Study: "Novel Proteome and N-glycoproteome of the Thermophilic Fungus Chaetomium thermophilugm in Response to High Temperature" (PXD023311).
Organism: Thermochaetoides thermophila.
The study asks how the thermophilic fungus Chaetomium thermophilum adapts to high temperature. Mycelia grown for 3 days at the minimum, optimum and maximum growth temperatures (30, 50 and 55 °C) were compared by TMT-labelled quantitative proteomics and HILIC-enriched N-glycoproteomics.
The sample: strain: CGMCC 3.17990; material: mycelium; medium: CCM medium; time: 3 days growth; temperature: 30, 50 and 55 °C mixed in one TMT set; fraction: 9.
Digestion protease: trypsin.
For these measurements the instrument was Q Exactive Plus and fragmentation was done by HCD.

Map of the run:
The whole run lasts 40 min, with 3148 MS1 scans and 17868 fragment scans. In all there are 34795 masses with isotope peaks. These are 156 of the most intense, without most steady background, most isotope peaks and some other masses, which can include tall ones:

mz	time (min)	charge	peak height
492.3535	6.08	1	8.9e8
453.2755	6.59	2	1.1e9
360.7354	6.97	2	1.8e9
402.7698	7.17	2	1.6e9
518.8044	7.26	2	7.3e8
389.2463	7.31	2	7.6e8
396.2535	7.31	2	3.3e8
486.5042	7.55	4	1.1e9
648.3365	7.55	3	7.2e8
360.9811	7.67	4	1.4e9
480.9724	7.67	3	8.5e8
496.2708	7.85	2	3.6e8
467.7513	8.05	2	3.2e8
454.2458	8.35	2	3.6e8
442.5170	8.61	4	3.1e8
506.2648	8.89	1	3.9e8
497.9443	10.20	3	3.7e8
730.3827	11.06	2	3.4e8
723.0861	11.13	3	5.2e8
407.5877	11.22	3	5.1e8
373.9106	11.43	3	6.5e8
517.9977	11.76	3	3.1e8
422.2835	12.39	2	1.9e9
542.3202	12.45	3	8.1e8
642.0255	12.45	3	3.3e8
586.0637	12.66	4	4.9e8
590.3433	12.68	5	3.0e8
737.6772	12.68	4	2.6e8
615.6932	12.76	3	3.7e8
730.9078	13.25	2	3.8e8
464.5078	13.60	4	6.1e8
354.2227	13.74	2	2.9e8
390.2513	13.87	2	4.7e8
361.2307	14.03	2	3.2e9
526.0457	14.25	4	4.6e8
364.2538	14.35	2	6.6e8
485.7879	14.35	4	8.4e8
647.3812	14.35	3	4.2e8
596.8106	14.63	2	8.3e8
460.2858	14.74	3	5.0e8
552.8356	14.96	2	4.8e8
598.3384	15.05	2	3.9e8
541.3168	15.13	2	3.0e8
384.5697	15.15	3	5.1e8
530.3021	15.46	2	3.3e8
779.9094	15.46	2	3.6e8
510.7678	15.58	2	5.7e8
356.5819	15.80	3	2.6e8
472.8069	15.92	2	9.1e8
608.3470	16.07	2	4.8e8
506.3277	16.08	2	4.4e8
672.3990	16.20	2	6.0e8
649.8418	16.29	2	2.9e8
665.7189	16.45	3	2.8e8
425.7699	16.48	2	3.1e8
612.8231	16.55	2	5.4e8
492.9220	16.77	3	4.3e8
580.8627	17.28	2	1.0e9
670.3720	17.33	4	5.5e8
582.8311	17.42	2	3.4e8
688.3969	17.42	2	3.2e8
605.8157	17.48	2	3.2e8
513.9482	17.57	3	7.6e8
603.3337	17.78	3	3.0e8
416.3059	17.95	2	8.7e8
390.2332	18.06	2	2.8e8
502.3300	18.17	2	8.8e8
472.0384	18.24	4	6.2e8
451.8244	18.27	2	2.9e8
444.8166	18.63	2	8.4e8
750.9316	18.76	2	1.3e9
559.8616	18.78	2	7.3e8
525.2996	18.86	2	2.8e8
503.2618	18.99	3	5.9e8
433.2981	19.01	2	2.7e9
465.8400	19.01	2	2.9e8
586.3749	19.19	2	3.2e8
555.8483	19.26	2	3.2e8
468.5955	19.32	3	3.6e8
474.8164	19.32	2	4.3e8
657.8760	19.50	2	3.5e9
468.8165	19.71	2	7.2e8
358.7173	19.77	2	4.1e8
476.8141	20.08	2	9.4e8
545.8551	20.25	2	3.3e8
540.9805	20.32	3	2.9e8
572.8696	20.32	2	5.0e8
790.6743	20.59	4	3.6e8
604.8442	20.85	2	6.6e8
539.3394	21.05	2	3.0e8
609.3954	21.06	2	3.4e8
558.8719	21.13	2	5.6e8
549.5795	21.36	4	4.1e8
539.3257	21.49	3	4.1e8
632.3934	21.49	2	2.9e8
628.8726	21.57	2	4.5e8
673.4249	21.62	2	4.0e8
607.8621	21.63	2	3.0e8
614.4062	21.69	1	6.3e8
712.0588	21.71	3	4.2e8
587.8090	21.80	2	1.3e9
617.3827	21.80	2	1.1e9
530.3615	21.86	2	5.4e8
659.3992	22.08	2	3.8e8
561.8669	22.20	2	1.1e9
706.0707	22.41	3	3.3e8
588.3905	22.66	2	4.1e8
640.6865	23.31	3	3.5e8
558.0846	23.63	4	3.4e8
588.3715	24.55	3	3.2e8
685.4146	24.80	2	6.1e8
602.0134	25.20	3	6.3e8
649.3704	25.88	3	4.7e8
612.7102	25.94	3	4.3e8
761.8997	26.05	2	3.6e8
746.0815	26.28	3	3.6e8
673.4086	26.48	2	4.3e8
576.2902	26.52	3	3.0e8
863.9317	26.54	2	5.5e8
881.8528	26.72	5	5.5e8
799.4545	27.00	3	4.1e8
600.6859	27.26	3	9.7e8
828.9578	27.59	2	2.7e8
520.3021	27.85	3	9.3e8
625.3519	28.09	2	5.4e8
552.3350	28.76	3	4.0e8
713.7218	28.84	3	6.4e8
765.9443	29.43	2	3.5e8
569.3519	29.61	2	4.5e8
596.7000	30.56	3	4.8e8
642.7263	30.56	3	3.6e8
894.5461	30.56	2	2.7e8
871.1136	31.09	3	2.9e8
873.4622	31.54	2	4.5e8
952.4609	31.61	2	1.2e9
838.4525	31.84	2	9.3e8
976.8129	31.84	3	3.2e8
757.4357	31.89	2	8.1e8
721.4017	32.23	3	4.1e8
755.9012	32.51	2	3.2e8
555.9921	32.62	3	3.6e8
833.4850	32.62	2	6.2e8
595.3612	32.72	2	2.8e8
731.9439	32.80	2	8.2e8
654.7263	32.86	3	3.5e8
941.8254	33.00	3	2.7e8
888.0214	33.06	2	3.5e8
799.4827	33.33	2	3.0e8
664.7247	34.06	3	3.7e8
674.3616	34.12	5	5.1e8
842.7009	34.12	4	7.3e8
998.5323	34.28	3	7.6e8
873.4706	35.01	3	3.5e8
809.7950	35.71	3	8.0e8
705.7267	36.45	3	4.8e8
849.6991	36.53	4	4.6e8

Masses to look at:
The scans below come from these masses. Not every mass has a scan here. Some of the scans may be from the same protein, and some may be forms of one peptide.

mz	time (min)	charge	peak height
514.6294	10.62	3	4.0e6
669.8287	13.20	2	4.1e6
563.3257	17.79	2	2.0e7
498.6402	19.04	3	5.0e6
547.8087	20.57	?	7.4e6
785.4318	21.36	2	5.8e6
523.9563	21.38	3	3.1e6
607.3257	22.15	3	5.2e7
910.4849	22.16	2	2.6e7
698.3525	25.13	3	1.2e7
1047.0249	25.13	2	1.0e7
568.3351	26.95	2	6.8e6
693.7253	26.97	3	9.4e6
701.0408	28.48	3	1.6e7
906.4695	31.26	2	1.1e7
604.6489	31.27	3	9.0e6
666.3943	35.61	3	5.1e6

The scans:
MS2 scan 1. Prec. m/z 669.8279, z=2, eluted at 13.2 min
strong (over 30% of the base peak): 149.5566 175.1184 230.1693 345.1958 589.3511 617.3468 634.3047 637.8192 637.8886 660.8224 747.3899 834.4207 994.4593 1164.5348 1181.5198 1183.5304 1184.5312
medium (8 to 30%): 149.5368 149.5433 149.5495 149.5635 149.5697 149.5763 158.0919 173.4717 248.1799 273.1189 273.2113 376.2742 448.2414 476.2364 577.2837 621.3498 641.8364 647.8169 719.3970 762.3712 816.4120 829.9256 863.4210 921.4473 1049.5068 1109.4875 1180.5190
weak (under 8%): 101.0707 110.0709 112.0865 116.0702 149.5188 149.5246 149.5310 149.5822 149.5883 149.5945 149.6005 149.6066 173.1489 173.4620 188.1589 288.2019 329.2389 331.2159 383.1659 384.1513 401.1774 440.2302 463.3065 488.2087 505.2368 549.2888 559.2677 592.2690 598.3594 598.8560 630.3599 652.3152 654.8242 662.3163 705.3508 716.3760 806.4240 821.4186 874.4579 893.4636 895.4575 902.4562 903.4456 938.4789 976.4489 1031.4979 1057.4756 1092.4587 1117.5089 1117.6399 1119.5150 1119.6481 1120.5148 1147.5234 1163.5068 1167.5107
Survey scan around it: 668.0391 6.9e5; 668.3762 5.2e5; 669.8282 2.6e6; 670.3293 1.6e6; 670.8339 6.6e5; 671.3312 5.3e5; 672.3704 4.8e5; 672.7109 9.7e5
Candidate: (tmt)-DMTGLSSQDR
ID confidence: 99%
Close rivals: none close
Interpreted peaks: immonium Q at 101.07, immonium R-NH3 at 112.09, y1-NH3 at 158.09, y1 at 175.12, cleaved tag at 230.17, y2-NH3 at 273.12, b1 at 345.20, y3-NH3 at 401.18, a2 at 448.24, b2 at 476.24, y4-NH3 at 488.21, y4 at 505.24, a3 at 549.29, b3-H2O at 559.27, b3 at 577.28, y5 at 592.27, b4 at 634.30, precursor-H2O 2+ at 660.82, y6 at 705.35, a5 at 719.40, b5 at 747.39, y7 at 762.37, a6 at 806.42, b6-H2O at 816.41, b6 at 834.42, y8 at 863.42, a7 at 893.46, b7-H2O at 903.45, b7 at 921.45, y9-H2O at 976.45, y9 at 994.46, b8-H2O at 1031.50, b8 at 1049.51, b9 at 1164.53

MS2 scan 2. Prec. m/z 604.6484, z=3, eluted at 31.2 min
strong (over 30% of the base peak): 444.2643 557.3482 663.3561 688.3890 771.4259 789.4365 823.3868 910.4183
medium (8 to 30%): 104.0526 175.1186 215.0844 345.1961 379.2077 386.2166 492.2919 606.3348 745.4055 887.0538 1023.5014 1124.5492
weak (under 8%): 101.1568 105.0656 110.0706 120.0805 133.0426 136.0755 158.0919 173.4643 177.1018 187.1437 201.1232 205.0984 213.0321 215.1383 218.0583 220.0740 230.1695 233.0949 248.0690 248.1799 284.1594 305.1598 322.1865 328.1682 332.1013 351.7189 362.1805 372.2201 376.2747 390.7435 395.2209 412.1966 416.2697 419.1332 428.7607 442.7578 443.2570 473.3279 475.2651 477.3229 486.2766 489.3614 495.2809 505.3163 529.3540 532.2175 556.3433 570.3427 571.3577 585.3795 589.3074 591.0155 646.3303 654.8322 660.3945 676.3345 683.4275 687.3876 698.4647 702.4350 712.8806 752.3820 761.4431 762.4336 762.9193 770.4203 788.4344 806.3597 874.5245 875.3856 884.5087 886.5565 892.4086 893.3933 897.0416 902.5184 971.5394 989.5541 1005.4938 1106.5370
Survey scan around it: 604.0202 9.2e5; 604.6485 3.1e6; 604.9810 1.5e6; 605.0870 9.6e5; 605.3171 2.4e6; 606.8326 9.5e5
Candidate: (tmt)-DVIMTLSC(cam)GNLGFR
ID confidence: 99%
Close rivals: none close
Interpreted peaks: immonium M at 104.05, immonium F at 120.08, immonium C(cam) at 133.04, y1-NH3 at 158.09, y1 at 175.12, int. GF-CO at 177.10, int. TL-CO at 187.14, int. LS at 201.12, int. GF at 205.10, int. MT-H2O at 215.08, int. TL at 215.14, int. C(cam)G at 218.06, int. SC(cam)-CO at 220.07, cleaved tag at 230.17, int. MT at 233.09, int. SC(cam) at 248.07, y2-NH3 at 305.16, y2 at 322.19, int. C(cam)GN at 332.10, b1 at 345.20, y3-NH3 at 362.18, y3 at 379.21, y7 2+ at 412.20, a2 at 416.27, int. SC(cam)GN at 419.13, b2 at 444.26, y4-NH3 at 475.27, y4 at 492.29, a3 at 529.35, b3 at 557.35, y5-NH3 at 589.31, y5 at 606.33, y6-NH3 at 646.33, a4 at 660.39, y6 at 663.36, b4 at 688.39, a5 at 761.44, b5-H2O at 771.43, b5 at 789.44, y7-NH3 at 806.36, y7 at 823.39, a6 at 874.52, b6-H2O at 884.51, y8-H2O at 892.41, y8-NH3 at 893.39, b6 at 902.52, y8 at 910.42, b7-H2O at 971.54, b7 at 989.55, y9-H2O at 1005.49, y9 at 1023.50, y10-H2O at 1106.54, y10 at 1124.55

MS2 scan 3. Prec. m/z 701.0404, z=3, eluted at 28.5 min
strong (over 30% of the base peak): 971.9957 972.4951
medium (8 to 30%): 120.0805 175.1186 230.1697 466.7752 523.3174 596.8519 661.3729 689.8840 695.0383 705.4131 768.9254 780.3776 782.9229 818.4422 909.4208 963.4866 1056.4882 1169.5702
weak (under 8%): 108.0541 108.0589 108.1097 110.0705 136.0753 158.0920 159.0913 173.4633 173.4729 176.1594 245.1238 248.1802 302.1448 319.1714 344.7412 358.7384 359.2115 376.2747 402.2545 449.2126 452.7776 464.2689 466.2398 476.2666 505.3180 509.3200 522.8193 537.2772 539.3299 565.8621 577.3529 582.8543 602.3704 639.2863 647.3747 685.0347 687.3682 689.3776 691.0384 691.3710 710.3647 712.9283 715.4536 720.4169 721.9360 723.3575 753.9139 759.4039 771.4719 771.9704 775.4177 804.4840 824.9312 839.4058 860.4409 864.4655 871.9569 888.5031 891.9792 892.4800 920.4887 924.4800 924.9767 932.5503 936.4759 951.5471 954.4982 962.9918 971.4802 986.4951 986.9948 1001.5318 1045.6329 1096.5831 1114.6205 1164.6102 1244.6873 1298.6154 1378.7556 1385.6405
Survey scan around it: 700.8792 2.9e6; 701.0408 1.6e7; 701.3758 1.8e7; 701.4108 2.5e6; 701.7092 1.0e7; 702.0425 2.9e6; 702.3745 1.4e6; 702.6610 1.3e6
Candidate: (tmt)-EK(tmt)SELFEGWAFGSR
ID confidence: 99%
Close rivals: none close
Interpreted peaks: immonium F at 120.08, y1-NH3 at 158.09, immonium W at 159.09, y1 at 175.12, cleaved tag at 230.17, y2-NH3 at 245.12, y3-NH3 at 302.14, y3 at 319.17, b2 2+ at 358.74, b1 at 359.21, b3 2+ at 402.25, y4-NH3 at 449.21, y4 at 466.24, b4 2+ at 466.78, b5 2+ at 523.32, y5 at 537.28, b6 2+ at 596.85, b7 2+ at 661.37, b8 2+ at 689.88, precursor-H2O 3+ at 695.04, y6 at 723.36, y7 at 780.38, b9 2+ at 782.92, b10 2+ at 818.44, y13 2+ at 871.96, b11 2+ at 891.98, b11 2+ isotope at 892.48, y8 at 909.42, b12 2+ at 920.49, b4 at 932.55, b5 at 1045.63, y9 at 1056.49, y10 at 1169.57, y11 at 1298.62, b8 at 1378.76, y12 at 1385.64

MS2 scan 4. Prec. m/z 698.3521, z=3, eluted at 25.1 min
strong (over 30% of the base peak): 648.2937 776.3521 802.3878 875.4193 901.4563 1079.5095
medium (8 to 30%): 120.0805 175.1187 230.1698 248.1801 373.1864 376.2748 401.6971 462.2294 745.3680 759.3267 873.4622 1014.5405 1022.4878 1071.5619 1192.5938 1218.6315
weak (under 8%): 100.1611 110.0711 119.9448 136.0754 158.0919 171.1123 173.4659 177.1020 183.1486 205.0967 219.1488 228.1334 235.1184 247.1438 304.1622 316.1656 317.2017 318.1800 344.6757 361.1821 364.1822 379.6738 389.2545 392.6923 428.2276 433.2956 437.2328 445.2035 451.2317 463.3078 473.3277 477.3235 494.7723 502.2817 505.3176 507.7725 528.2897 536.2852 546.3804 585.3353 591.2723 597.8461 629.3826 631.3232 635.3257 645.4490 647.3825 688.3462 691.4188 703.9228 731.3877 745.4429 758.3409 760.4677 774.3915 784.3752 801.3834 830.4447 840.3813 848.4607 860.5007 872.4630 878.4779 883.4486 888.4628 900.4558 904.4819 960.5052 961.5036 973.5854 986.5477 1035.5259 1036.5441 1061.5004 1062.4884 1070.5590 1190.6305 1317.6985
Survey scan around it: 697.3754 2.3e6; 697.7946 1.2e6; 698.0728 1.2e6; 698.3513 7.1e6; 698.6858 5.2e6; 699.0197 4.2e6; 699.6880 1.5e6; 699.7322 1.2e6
Candidate: (tmt)-SGQEGGGVLGFVQGETGER
ID confidence: 99%
Close rivals: none close
Interpreted peaks: immonium F at 120.08, y1-NH3 at 158.09, int. LG at 171.11, y1 at 175.12, int. GF-CO at 177.10, int. GF at 205.10, int. FV-CO at 219.15, int. VQ at 228.13, cleaved tag at 230.17, int. FV at 247.14, y2 at 304.16, b1 at 317.20, int. LGF at 318.18, y3 at 361.18, y7-H2O 2+ at 379.67, y4-NH3 at 445.20, y4 at 462.23, b3 at 502.28, y5 at 591.27, b4 at 631.32, y6 at 648.29, b5 at 688.35, b6 at 745.37, y7-H2O at 758.34, y7-NH3 at 759.33, a7 at 774.39, y7 at 776.35, b7-H2O at 784.38, b7 at 802.39, a8 at 873.46, y8 at 875.42, b8-H2O at 883.45, b8 at 901.46, a9 at 986.55, b9 at 1014.54, y9 at 1022.49, y10-H2O at 1061.50, y10-NH3 at 1062.49, b10 at 1071.56, y10 at 1079.51, a11 at 1190.63, y11 at 1192.59, b11 at 1218.63, b12 at 1317.70

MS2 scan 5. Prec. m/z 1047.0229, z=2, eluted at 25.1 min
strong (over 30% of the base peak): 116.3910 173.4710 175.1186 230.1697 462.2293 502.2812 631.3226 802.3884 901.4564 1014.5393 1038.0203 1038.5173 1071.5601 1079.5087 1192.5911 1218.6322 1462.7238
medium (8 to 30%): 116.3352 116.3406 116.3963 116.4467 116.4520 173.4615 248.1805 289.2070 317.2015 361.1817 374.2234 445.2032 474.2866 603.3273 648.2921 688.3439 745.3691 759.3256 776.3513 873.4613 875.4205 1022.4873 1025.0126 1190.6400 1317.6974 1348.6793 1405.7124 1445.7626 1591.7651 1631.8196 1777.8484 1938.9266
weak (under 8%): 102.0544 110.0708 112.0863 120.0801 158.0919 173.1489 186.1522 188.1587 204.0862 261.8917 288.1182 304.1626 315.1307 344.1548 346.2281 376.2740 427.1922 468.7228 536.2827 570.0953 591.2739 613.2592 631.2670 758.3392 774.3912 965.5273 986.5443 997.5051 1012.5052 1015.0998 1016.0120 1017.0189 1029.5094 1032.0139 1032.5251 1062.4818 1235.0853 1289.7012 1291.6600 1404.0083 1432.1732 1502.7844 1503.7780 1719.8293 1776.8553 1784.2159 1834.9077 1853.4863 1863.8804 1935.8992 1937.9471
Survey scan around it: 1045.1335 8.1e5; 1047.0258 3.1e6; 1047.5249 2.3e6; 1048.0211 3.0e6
The same neutral mass as scan 4, in a different charge state and at about the same time. Recurring here: scan 4's y4, y5, y6, y7, y8, y9, y10 and y11.
Candidate: (tmt)-SGQEGGGVLGFVQGETGER
ID confidence: 99%
Close rivals: none close
Interpreted peaks: immonium E at 102.05, immonium R-NH3 at 112.09, immonium F at 120.08, y1-NH3 at 158.09, y1 at 175.12, cleaved tag at 230.17, int. GET at 288.12, a1 at 289.21, y2 at 304.16, int. GQE at 315.13, b1 at 317.20, y3-NH3 at 344.15, a2 at 346.23, y3 at 361.18, b2 at 374.22, y4-NH3 at 445.20, y4 at 462.23, a3 at 474.29, b3 at 502.28, y5 at 591.27, a4 at 603.33, y6-NH3 at 631.27, b4 at 631.32, y6 at 648.29, b5 at 688.34, b6 at 745.37, y7-H2O at 758.34, y7-NH3 at 759.33, a7 at 774.39, y7 at 776.35, b7 at 802.39, a8 at 873.46, y8 at 875.42, b8 at 901.46, a9 at 986.54, b9-NH3 at 997.51, b9 at 1014.54, y9 at 1022.49, precursor-H2O 2+ at 1038.02, precursor-NH3 2+ at 1038.52, y10-NH3 at 1062.48, b10 at 1071.56, y10 at 1079.51, a11 at 1190.64, y11 at 1192.59, b11 at 1218.63, a12 at 1289.70, y12 at 1291.66, b12 at 1317.70, y13 at 1348.68, y14 at 1405.71, b13 at 1445.76, y15 at 1462.72, b14 at 1502.78, b14 isotope at 1503.78, y16 at 1591.77, b15 at 1631.82, y17 at 1719.83, y18 at 1776.86, y18 isotope at 1777.85

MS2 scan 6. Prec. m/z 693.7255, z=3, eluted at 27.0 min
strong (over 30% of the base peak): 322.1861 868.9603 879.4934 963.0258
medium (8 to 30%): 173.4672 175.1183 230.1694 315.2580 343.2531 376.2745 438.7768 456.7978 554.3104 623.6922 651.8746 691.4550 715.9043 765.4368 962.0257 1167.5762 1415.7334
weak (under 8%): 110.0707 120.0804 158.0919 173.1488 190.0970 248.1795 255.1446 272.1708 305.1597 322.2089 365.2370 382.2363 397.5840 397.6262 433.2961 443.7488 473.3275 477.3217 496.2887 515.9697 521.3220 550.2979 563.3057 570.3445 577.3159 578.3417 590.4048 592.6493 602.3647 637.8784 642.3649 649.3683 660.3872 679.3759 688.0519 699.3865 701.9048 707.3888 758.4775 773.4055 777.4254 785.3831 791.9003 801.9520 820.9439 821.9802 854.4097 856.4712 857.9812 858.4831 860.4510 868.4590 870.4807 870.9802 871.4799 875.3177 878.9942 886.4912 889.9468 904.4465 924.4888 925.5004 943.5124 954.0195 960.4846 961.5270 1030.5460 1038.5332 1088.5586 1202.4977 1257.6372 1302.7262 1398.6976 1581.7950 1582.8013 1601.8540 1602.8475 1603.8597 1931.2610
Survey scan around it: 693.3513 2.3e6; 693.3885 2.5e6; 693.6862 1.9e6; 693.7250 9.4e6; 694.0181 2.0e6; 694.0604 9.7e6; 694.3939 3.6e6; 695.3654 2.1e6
Candidate: (tmt)-IPK(tmt)DENFQVLDFR
ID confidence: 99%
Close rivals: none close
Interpreted peaks: immonium F at 120.08, y1-NH3 at 158.09, y1 at 175.12, cleaved tag at 230.17, y2-NH3 at 305.16, a1 at 315.26, y2 at 322.19, b1 at 343.25, b4 2+ at 456.80, b5 2+ at 521.32, y4 at 550.30, int. PK(tmt)D at 570.34, b6 2+ at 578.34, y5 at 649.37, b7 2+ at 651.87, precursor-NH3 3+ at 688.05, int. PK(tmt)DE at 699.39, b8-NH3 2+ at 707.39, b8 2+ at 715.90, b9 2+ at 765.44, y6 at 777.43, b10 2+ at 821.98, y12-NH3 2+ at 860.45, y12 2+ at 868.96, b11-H2O 2+ at 870.48, b11-NH3 2+ at 870.98, b11-NH3 2+ isotope at 871.48, b11 2+ at 879.49, y7 at 924.49, y8 at 1038.53, y9 at 1167.58

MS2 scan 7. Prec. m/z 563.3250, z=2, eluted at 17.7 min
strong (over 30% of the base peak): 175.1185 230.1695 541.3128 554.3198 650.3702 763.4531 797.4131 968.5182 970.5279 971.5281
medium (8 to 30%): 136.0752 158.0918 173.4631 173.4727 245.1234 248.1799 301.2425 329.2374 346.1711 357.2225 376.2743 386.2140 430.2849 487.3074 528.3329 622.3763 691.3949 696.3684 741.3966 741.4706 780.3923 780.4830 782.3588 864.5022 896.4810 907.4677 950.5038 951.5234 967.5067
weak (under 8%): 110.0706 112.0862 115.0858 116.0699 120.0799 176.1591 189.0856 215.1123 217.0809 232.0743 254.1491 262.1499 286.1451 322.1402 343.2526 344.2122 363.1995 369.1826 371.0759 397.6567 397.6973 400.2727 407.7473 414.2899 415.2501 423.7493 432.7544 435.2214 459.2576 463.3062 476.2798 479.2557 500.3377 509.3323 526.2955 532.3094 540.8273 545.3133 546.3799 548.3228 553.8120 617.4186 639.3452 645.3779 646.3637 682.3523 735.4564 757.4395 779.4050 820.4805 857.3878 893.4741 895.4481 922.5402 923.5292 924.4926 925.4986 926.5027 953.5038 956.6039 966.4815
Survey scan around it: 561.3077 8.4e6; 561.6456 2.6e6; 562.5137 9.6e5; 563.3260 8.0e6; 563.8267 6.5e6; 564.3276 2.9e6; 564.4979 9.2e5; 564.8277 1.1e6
Candidate: (tmt)-VTGYLTSR
ID confidence: 99%
Close rivals: none close
Interpreted peaks: immonium R-NH3 at 112.09, immonium Y at 136.08, y1-NH3 at 158.09, y1 at 175.12, cleaved tag at 230.17, y2-NH3 at 245.12, y2 at 262.15, a1 at 301.24, int. TGY at 322.14, b1 at 329.24, y3-NH3 at 346.17, y3 at 363.20, b2 at 430.28, int. TGYL at 435.22, y4-NH3 at 459.26, y4 at 476.28, b3 at 487.31, precursor-H2O 2+ at 554.32, a4 at 622.38, y5 at 639.35, b4 at 650.37, y6 at 696.37, a5 at 735.46, b5 at 763.45, y7-H2O at 779.41, y7-NH3 at 780.39, y7 at 797.41, b6 at 864.50, b7 at 951.52

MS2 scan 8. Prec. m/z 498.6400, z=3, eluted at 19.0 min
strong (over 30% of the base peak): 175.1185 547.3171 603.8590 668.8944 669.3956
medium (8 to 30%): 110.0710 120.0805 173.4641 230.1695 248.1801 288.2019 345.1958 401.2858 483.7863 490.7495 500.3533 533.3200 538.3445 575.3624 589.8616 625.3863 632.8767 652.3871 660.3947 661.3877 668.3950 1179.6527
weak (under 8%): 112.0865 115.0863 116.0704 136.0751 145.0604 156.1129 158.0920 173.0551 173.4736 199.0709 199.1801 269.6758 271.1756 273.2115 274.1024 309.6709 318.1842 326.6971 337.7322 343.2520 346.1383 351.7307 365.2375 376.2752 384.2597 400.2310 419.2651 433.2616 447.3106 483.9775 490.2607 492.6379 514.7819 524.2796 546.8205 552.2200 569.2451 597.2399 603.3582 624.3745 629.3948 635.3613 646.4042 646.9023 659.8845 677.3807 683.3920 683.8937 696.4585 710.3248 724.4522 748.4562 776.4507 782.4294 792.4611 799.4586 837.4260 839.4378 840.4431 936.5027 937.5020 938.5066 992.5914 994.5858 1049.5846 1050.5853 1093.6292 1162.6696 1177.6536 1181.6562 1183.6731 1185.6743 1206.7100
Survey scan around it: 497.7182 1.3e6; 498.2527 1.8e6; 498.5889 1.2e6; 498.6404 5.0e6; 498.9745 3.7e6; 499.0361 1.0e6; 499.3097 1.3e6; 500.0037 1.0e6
Candidate: (tmt)-DK(tmt)YEVLIR
ID confidence: 99%
Close rivals: none close
Interpreted peaks: immonium R-NH3 at 112.09, immonium Y at 136.08, y1-NH3 at 158.09, y1 at 175.12, cleaved tag at 230.17, y2-NH3 at 271.18, y2 at 288.20, b1 at 345.20, b2 2+ at 351.73, y3-NH3 at 384.26, y3 at 401.29, b3 2+ at 433.26, precursor-H2O 3+ at 492.64, y4 at 500.35, b5 2+ at 547.32, y7 2+ at 575.36, b6 2+ at 603.86, y5 at 629.39, b7 2+ at 660.39, y6 at 792.46, b5 at 1093.63, b6 at 1206.71

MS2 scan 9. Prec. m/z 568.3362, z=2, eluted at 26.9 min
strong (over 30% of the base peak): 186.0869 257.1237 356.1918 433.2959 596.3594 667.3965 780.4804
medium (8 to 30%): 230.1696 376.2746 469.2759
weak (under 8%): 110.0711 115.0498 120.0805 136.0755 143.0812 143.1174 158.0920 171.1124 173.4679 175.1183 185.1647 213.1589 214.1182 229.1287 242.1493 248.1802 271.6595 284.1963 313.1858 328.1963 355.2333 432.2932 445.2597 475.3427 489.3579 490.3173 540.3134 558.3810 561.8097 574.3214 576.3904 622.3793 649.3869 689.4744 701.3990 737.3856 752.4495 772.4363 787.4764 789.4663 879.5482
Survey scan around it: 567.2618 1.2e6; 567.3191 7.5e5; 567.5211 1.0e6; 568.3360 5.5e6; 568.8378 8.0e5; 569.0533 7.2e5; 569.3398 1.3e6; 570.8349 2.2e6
Candidate: unknown

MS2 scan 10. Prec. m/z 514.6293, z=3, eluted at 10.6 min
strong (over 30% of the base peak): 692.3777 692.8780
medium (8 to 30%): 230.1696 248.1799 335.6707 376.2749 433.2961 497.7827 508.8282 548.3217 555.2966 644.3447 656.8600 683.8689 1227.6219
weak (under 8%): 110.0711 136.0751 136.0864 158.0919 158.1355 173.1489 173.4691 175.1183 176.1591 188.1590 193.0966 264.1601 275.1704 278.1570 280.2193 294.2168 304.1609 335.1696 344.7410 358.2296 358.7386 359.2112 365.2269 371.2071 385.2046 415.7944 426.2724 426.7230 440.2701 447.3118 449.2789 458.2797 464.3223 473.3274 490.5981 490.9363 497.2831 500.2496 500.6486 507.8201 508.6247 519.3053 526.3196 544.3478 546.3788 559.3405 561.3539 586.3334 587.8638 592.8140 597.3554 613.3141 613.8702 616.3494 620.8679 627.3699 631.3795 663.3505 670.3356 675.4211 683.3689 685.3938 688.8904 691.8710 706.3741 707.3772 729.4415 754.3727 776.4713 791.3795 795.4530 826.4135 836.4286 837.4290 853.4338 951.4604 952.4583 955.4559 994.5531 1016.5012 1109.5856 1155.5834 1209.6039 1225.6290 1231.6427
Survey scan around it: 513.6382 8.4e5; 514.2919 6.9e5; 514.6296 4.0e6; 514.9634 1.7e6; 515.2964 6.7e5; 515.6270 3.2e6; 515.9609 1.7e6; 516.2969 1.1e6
Candidate: (tmt)-K(tmt)EYDDGK(tmt)
ID confidence: 99%
Close rivals: none close
Interpreted peaks: immonium Y at 136.08, cleaved tag at 230.17, b1 2+ at 294.22, b2 2+ at 358.74, y1 at 376.27, y2 at 433.30, b3 2+ at 440.27, b4 2+ at 497.78, precursor-H2O 3+ at 508.62, y3 at 548.32, b5 2+ at 555.30, y4 at 663.35, y5 at 826.41, y6 at 955.46, b4 at 994.55, b5 at 1109.59

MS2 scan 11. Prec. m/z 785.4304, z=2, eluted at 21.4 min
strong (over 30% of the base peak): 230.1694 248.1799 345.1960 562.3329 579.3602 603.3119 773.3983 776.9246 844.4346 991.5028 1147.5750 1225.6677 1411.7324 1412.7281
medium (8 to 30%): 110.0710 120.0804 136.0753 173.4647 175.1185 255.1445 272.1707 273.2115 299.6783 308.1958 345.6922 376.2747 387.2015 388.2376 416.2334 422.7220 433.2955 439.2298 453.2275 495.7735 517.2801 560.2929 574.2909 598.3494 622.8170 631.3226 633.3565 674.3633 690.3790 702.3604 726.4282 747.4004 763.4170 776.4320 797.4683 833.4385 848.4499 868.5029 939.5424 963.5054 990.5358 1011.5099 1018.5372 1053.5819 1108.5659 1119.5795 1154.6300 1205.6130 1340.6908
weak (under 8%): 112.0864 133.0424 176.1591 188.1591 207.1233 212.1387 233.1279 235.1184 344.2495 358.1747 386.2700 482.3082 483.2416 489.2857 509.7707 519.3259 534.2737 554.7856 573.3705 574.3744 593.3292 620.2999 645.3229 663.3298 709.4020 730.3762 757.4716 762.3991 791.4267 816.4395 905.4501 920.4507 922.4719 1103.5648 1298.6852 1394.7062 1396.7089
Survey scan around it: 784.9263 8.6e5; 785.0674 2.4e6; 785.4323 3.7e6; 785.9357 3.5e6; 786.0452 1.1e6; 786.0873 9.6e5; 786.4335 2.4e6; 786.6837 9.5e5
Candidate: (tmt)-DATNAAAFPPIPR
ID confidence: 99%
Close rivals: none close
Interpreted peaks: immonium R-NH3 at 112.09, immonium F at 120.08, y1 at 175.12, cleaved tag at 230.17, y2-NH3 at 255.14, y2 at 272.17, int. PPI at 308.20, b1 at 345.20, int. AAFP at 387.20, a2 at 388.24, b2 at 416.23, y4 at 482.31, a3 at 489.29, b3 at 517.28, y5-NH3 at 562.33, y5 at 579.36, b4 at 631.32, a5 at 674.36, b5 at 702.36, y6-NH3 at 709.40, y6 at 726.43, b6 at 773.40, precursor-H2O 2+ at 776.43, precursor-NH3 2+ at 776.92, y7 at 797.47, a7 at 816.44, b7 at 844.43, y8 at 868.50, y9 at 939.54, a8 at 963.51, b8 at 991.50, y10 at 1053.58, y11 at 1154.63, y12 at 1225.67, b11 at 1298.69

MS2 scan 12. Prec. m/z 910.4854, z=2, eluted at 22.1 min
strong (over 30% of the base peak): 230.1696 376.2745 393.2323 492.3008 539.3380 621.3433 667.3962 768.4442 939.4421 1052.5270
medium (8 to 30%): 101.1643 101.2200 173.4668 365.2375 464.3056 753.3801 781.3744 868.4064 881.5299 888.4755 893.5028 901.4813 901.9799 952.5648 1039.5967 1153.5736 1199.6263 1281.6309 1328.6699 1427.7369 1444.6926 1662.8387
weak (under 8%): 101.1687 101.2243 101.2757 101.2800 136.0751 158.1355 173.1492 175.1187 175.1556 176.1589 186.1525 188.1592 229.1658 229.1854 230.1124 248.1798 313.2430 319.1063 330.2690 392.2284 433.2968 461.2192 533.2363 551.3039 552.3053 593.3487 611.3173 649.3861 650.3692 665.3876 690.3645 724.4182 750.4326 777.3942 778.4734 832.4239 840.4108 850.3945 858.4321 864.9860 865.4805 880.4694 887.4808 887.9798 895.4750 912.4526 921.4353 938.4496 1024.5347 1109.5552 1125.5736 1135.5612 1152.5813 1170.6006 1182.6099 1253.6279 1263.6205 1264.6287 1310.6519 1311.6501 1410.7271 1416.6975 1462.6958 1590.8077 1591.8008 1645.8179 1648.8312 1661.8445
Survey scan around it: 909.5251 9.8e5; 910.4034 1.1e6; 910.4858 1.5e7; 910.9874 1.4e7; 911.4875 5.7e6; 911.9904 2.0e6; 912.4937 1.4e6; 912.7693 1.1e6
Candidate: (tmt)-YVEC(cam)SALTQYK(tmt)
ID confidence: 99%
Close rivals: none close
Interpreted peaks: immonium Y at 136.08, int. TQ at 230.11, cleaved tag at 230.17, int. C(cam)SA at 319.11, a1 at 365.24, y1 at 376.27, b1 at 393.23, a2 at 464.31, b2 at 492.30, y2 at 539.34, a3 at 593.35, b3 at 621.34, y3-H2O at 649.39, y3-NH3 at 650.37, y3 at 667.40, y4-H2O at 750.43, a4 at 753.38, y4 at 768.44, b4 at 781.37, a5 at 840.41, b5-H2O at 850.39, b5 at 868.41, y5 at 881.53, precursor-H2O 2+ at 901.48, precursor-NH3 2+ at 901.98, b6-H2O at 921.44, b6 at 939.44, y6 at 952.56, a7 at 1024.53, y7 at 1039.60, b7 at 1052.53, a8 at 1125.57, b8-H2O at 1135.56, b8 at 1153.57, y8-NH3 at 1182.61, y8 at 1199.63, b9-H2O at 1263.62, b9-H2O isotope at 1264.63, b9 at 1281.63, y9-H2O at 1310.65, y9-NH3 at 1311.65, y9 at 1328.67, a10 at 1416.70, y10 at 1427.74, b10 at 1444.69

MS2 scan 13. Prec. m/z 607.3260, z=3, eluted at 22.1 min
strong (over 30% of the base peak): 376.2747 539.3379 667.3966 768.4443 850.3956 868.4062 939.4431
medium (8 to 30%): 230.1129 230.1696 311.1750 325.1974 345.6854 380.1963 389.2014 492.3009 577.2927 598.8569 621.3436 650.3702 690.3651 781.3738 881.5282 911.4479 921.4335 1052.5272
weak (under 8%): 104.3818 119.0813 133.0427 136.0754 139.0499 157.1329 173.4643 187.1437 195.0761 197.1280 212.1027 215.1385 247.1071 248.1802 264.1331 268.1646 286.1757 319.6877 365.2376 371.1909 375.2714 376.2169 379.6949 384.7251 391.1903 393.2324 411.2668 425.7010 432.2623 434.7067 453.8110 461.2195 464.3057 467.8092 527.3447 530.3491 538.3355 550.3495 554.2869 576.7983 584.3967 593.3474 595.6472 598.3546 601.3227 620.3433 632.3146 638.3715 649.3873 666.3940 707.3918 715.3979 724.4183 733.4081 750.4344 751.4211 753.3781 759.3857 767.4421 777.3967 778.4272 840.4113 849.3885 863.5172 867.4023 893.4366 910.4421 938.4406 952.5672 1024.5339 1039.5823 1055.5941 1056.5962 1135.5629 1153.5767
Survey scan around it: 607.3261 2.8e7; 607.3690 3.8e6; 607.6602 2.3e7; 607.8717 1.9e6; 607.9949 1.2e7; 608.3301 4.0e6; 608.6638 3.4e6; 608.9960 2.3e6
The same neutral mass as scan 12, in a different charge state and at about the same time. The peaks in common include that scan's b7, b8, y1, y2, y3, y4, y5 and y6.
Candidate: (tmt)-YVEC(cam)SALTQYK(tmt)
ID confidence: 99%
Close rivals: none close
Interpreted peaks: immonium C(cam) at 133.04, immonium Y at 136.08, int. LT-CO at 187.14, int. LT-H2O at 197.13, int. TQ-H2O at 212.10, int. LT at 215.14, int. TQ at 230.11, cleaved tag at 230.17, int. ALT-H2O at 268.16, int. ALT at 286.18, a1 at 365.24, y4-NH3 2+ at 376.22, y1 at 376.27, y4 2+ at 384.73, b1 at 393.23, y5-H2O 2+ at 432.26, a2 at 464.31, b2 at 492.30, y2 at 539.34, a3 at 593.35, precursor-H2O 3+ at 601.32, b3 at 621.34, y3-H2O at 649.39, y3-NH3 at 650.37, y3 at 667.40, y4-H2O at 750.43, y4-NH3 at 751.42, a4 at 753.38, y4 at 768.44, b4 at 781.37, a5 at 840.41, b5-H2O at 850.40, y5-H2O at 863.52, b5 at 868.41, y5 at 881.53, a6 at 911.45, b6-H2O at 921.43, b6 at 939.44, y6 at 952.57, a7 at 1024.53, b7 at 1052.53, b8-H2O at 1135.56, b8 at 1153.58

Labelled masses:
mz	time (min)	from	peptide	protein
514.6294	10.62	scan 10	(tmt)-K(tmt)EYDDGK(tmt)	Uncharacterized protein (G0SHL3)
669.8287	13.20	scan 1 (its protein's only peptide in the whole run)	(tmt)-DMTGLSSQDR	MIOS-like alpha-solenoid domain-containing protein (G0S5Z2) (rests on one peptide)
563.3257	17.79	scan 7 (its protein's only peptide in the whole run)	(tmt)-VTGYLTSR	NONE-like protein (G0RZZ7) (rests on one peptide)
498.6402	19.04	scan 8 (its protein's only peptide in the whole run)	(tmt)-DK(tmt)YEVLIR	Uncharacterized protein (G0SEG8) (rests on one peptide)
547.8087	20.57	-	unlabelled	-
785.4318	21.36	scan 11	(tmt)-DATNAAAFPPIPR	Uncharacterized protein (G0SHL3)
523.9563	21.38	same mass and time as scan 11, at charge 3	(tmt)-DATNAAAFPPIPR	Uncharacterized protein (G0SHL3)
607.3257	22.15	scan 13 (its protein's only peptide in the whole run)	(tmt)-YVEC(cam)SALTQYK(tmt)	Cell division control protein 42-like protein (G0SHG7) (rests on one peptide)
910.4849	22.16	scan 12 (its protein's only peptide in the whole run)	(tmt)-YVEC(cam)SALTQYK(tmt)	Cell division control protein 42-like protein (G0SHG7) (rests on one peptide)
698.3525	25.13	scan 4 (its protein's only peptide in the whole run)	(tmt)-SGQEGGGVLGFVQGETGER	Uncharacterized protein (G0S0R0) (rests on one peptide)
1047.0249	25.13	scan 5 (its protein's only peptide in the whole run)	(tmt)-SGQEGGGVLGFVQGETGER	Uncharacterized protein (G0S0R0) (rests on one peptide)
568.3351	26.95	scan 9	unlabelled	-
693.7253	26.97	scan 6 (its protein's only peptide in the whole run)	(tmt)-IPK(tmt)DENFQVLDFR	Putative molybdenum ion binding protein (G0S5H8) (rests on one peptide)
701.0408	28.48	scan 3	(tmt)-EK(tmt)SELFEGWAFGSR	Uncharacterized protein (G0SHL3)
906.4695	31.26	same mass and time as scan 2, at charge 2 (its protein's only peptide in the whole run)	(tmt)-DVIMTLSC(cam)GNLGFR	Small ribosomal subunit protein uS11m (G0SC97) (rests on one peptide)
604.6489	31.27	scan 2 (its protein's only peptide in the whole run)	(tmt)-DVIMTLSC(cam)GNLGFR	Small ribosomal subunit protein uS11m (G0SC97) (rests on one peptide)
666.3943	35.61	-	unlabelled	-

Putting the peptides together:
- Scans 3, 10 and 11: 3 peptides of Uncharacterized protein (CTHT_0070440, G0SHL3, Chaetomium thermophilum). These scans cover residues 161-174, 382-394 and 425-431 of its 497 residues.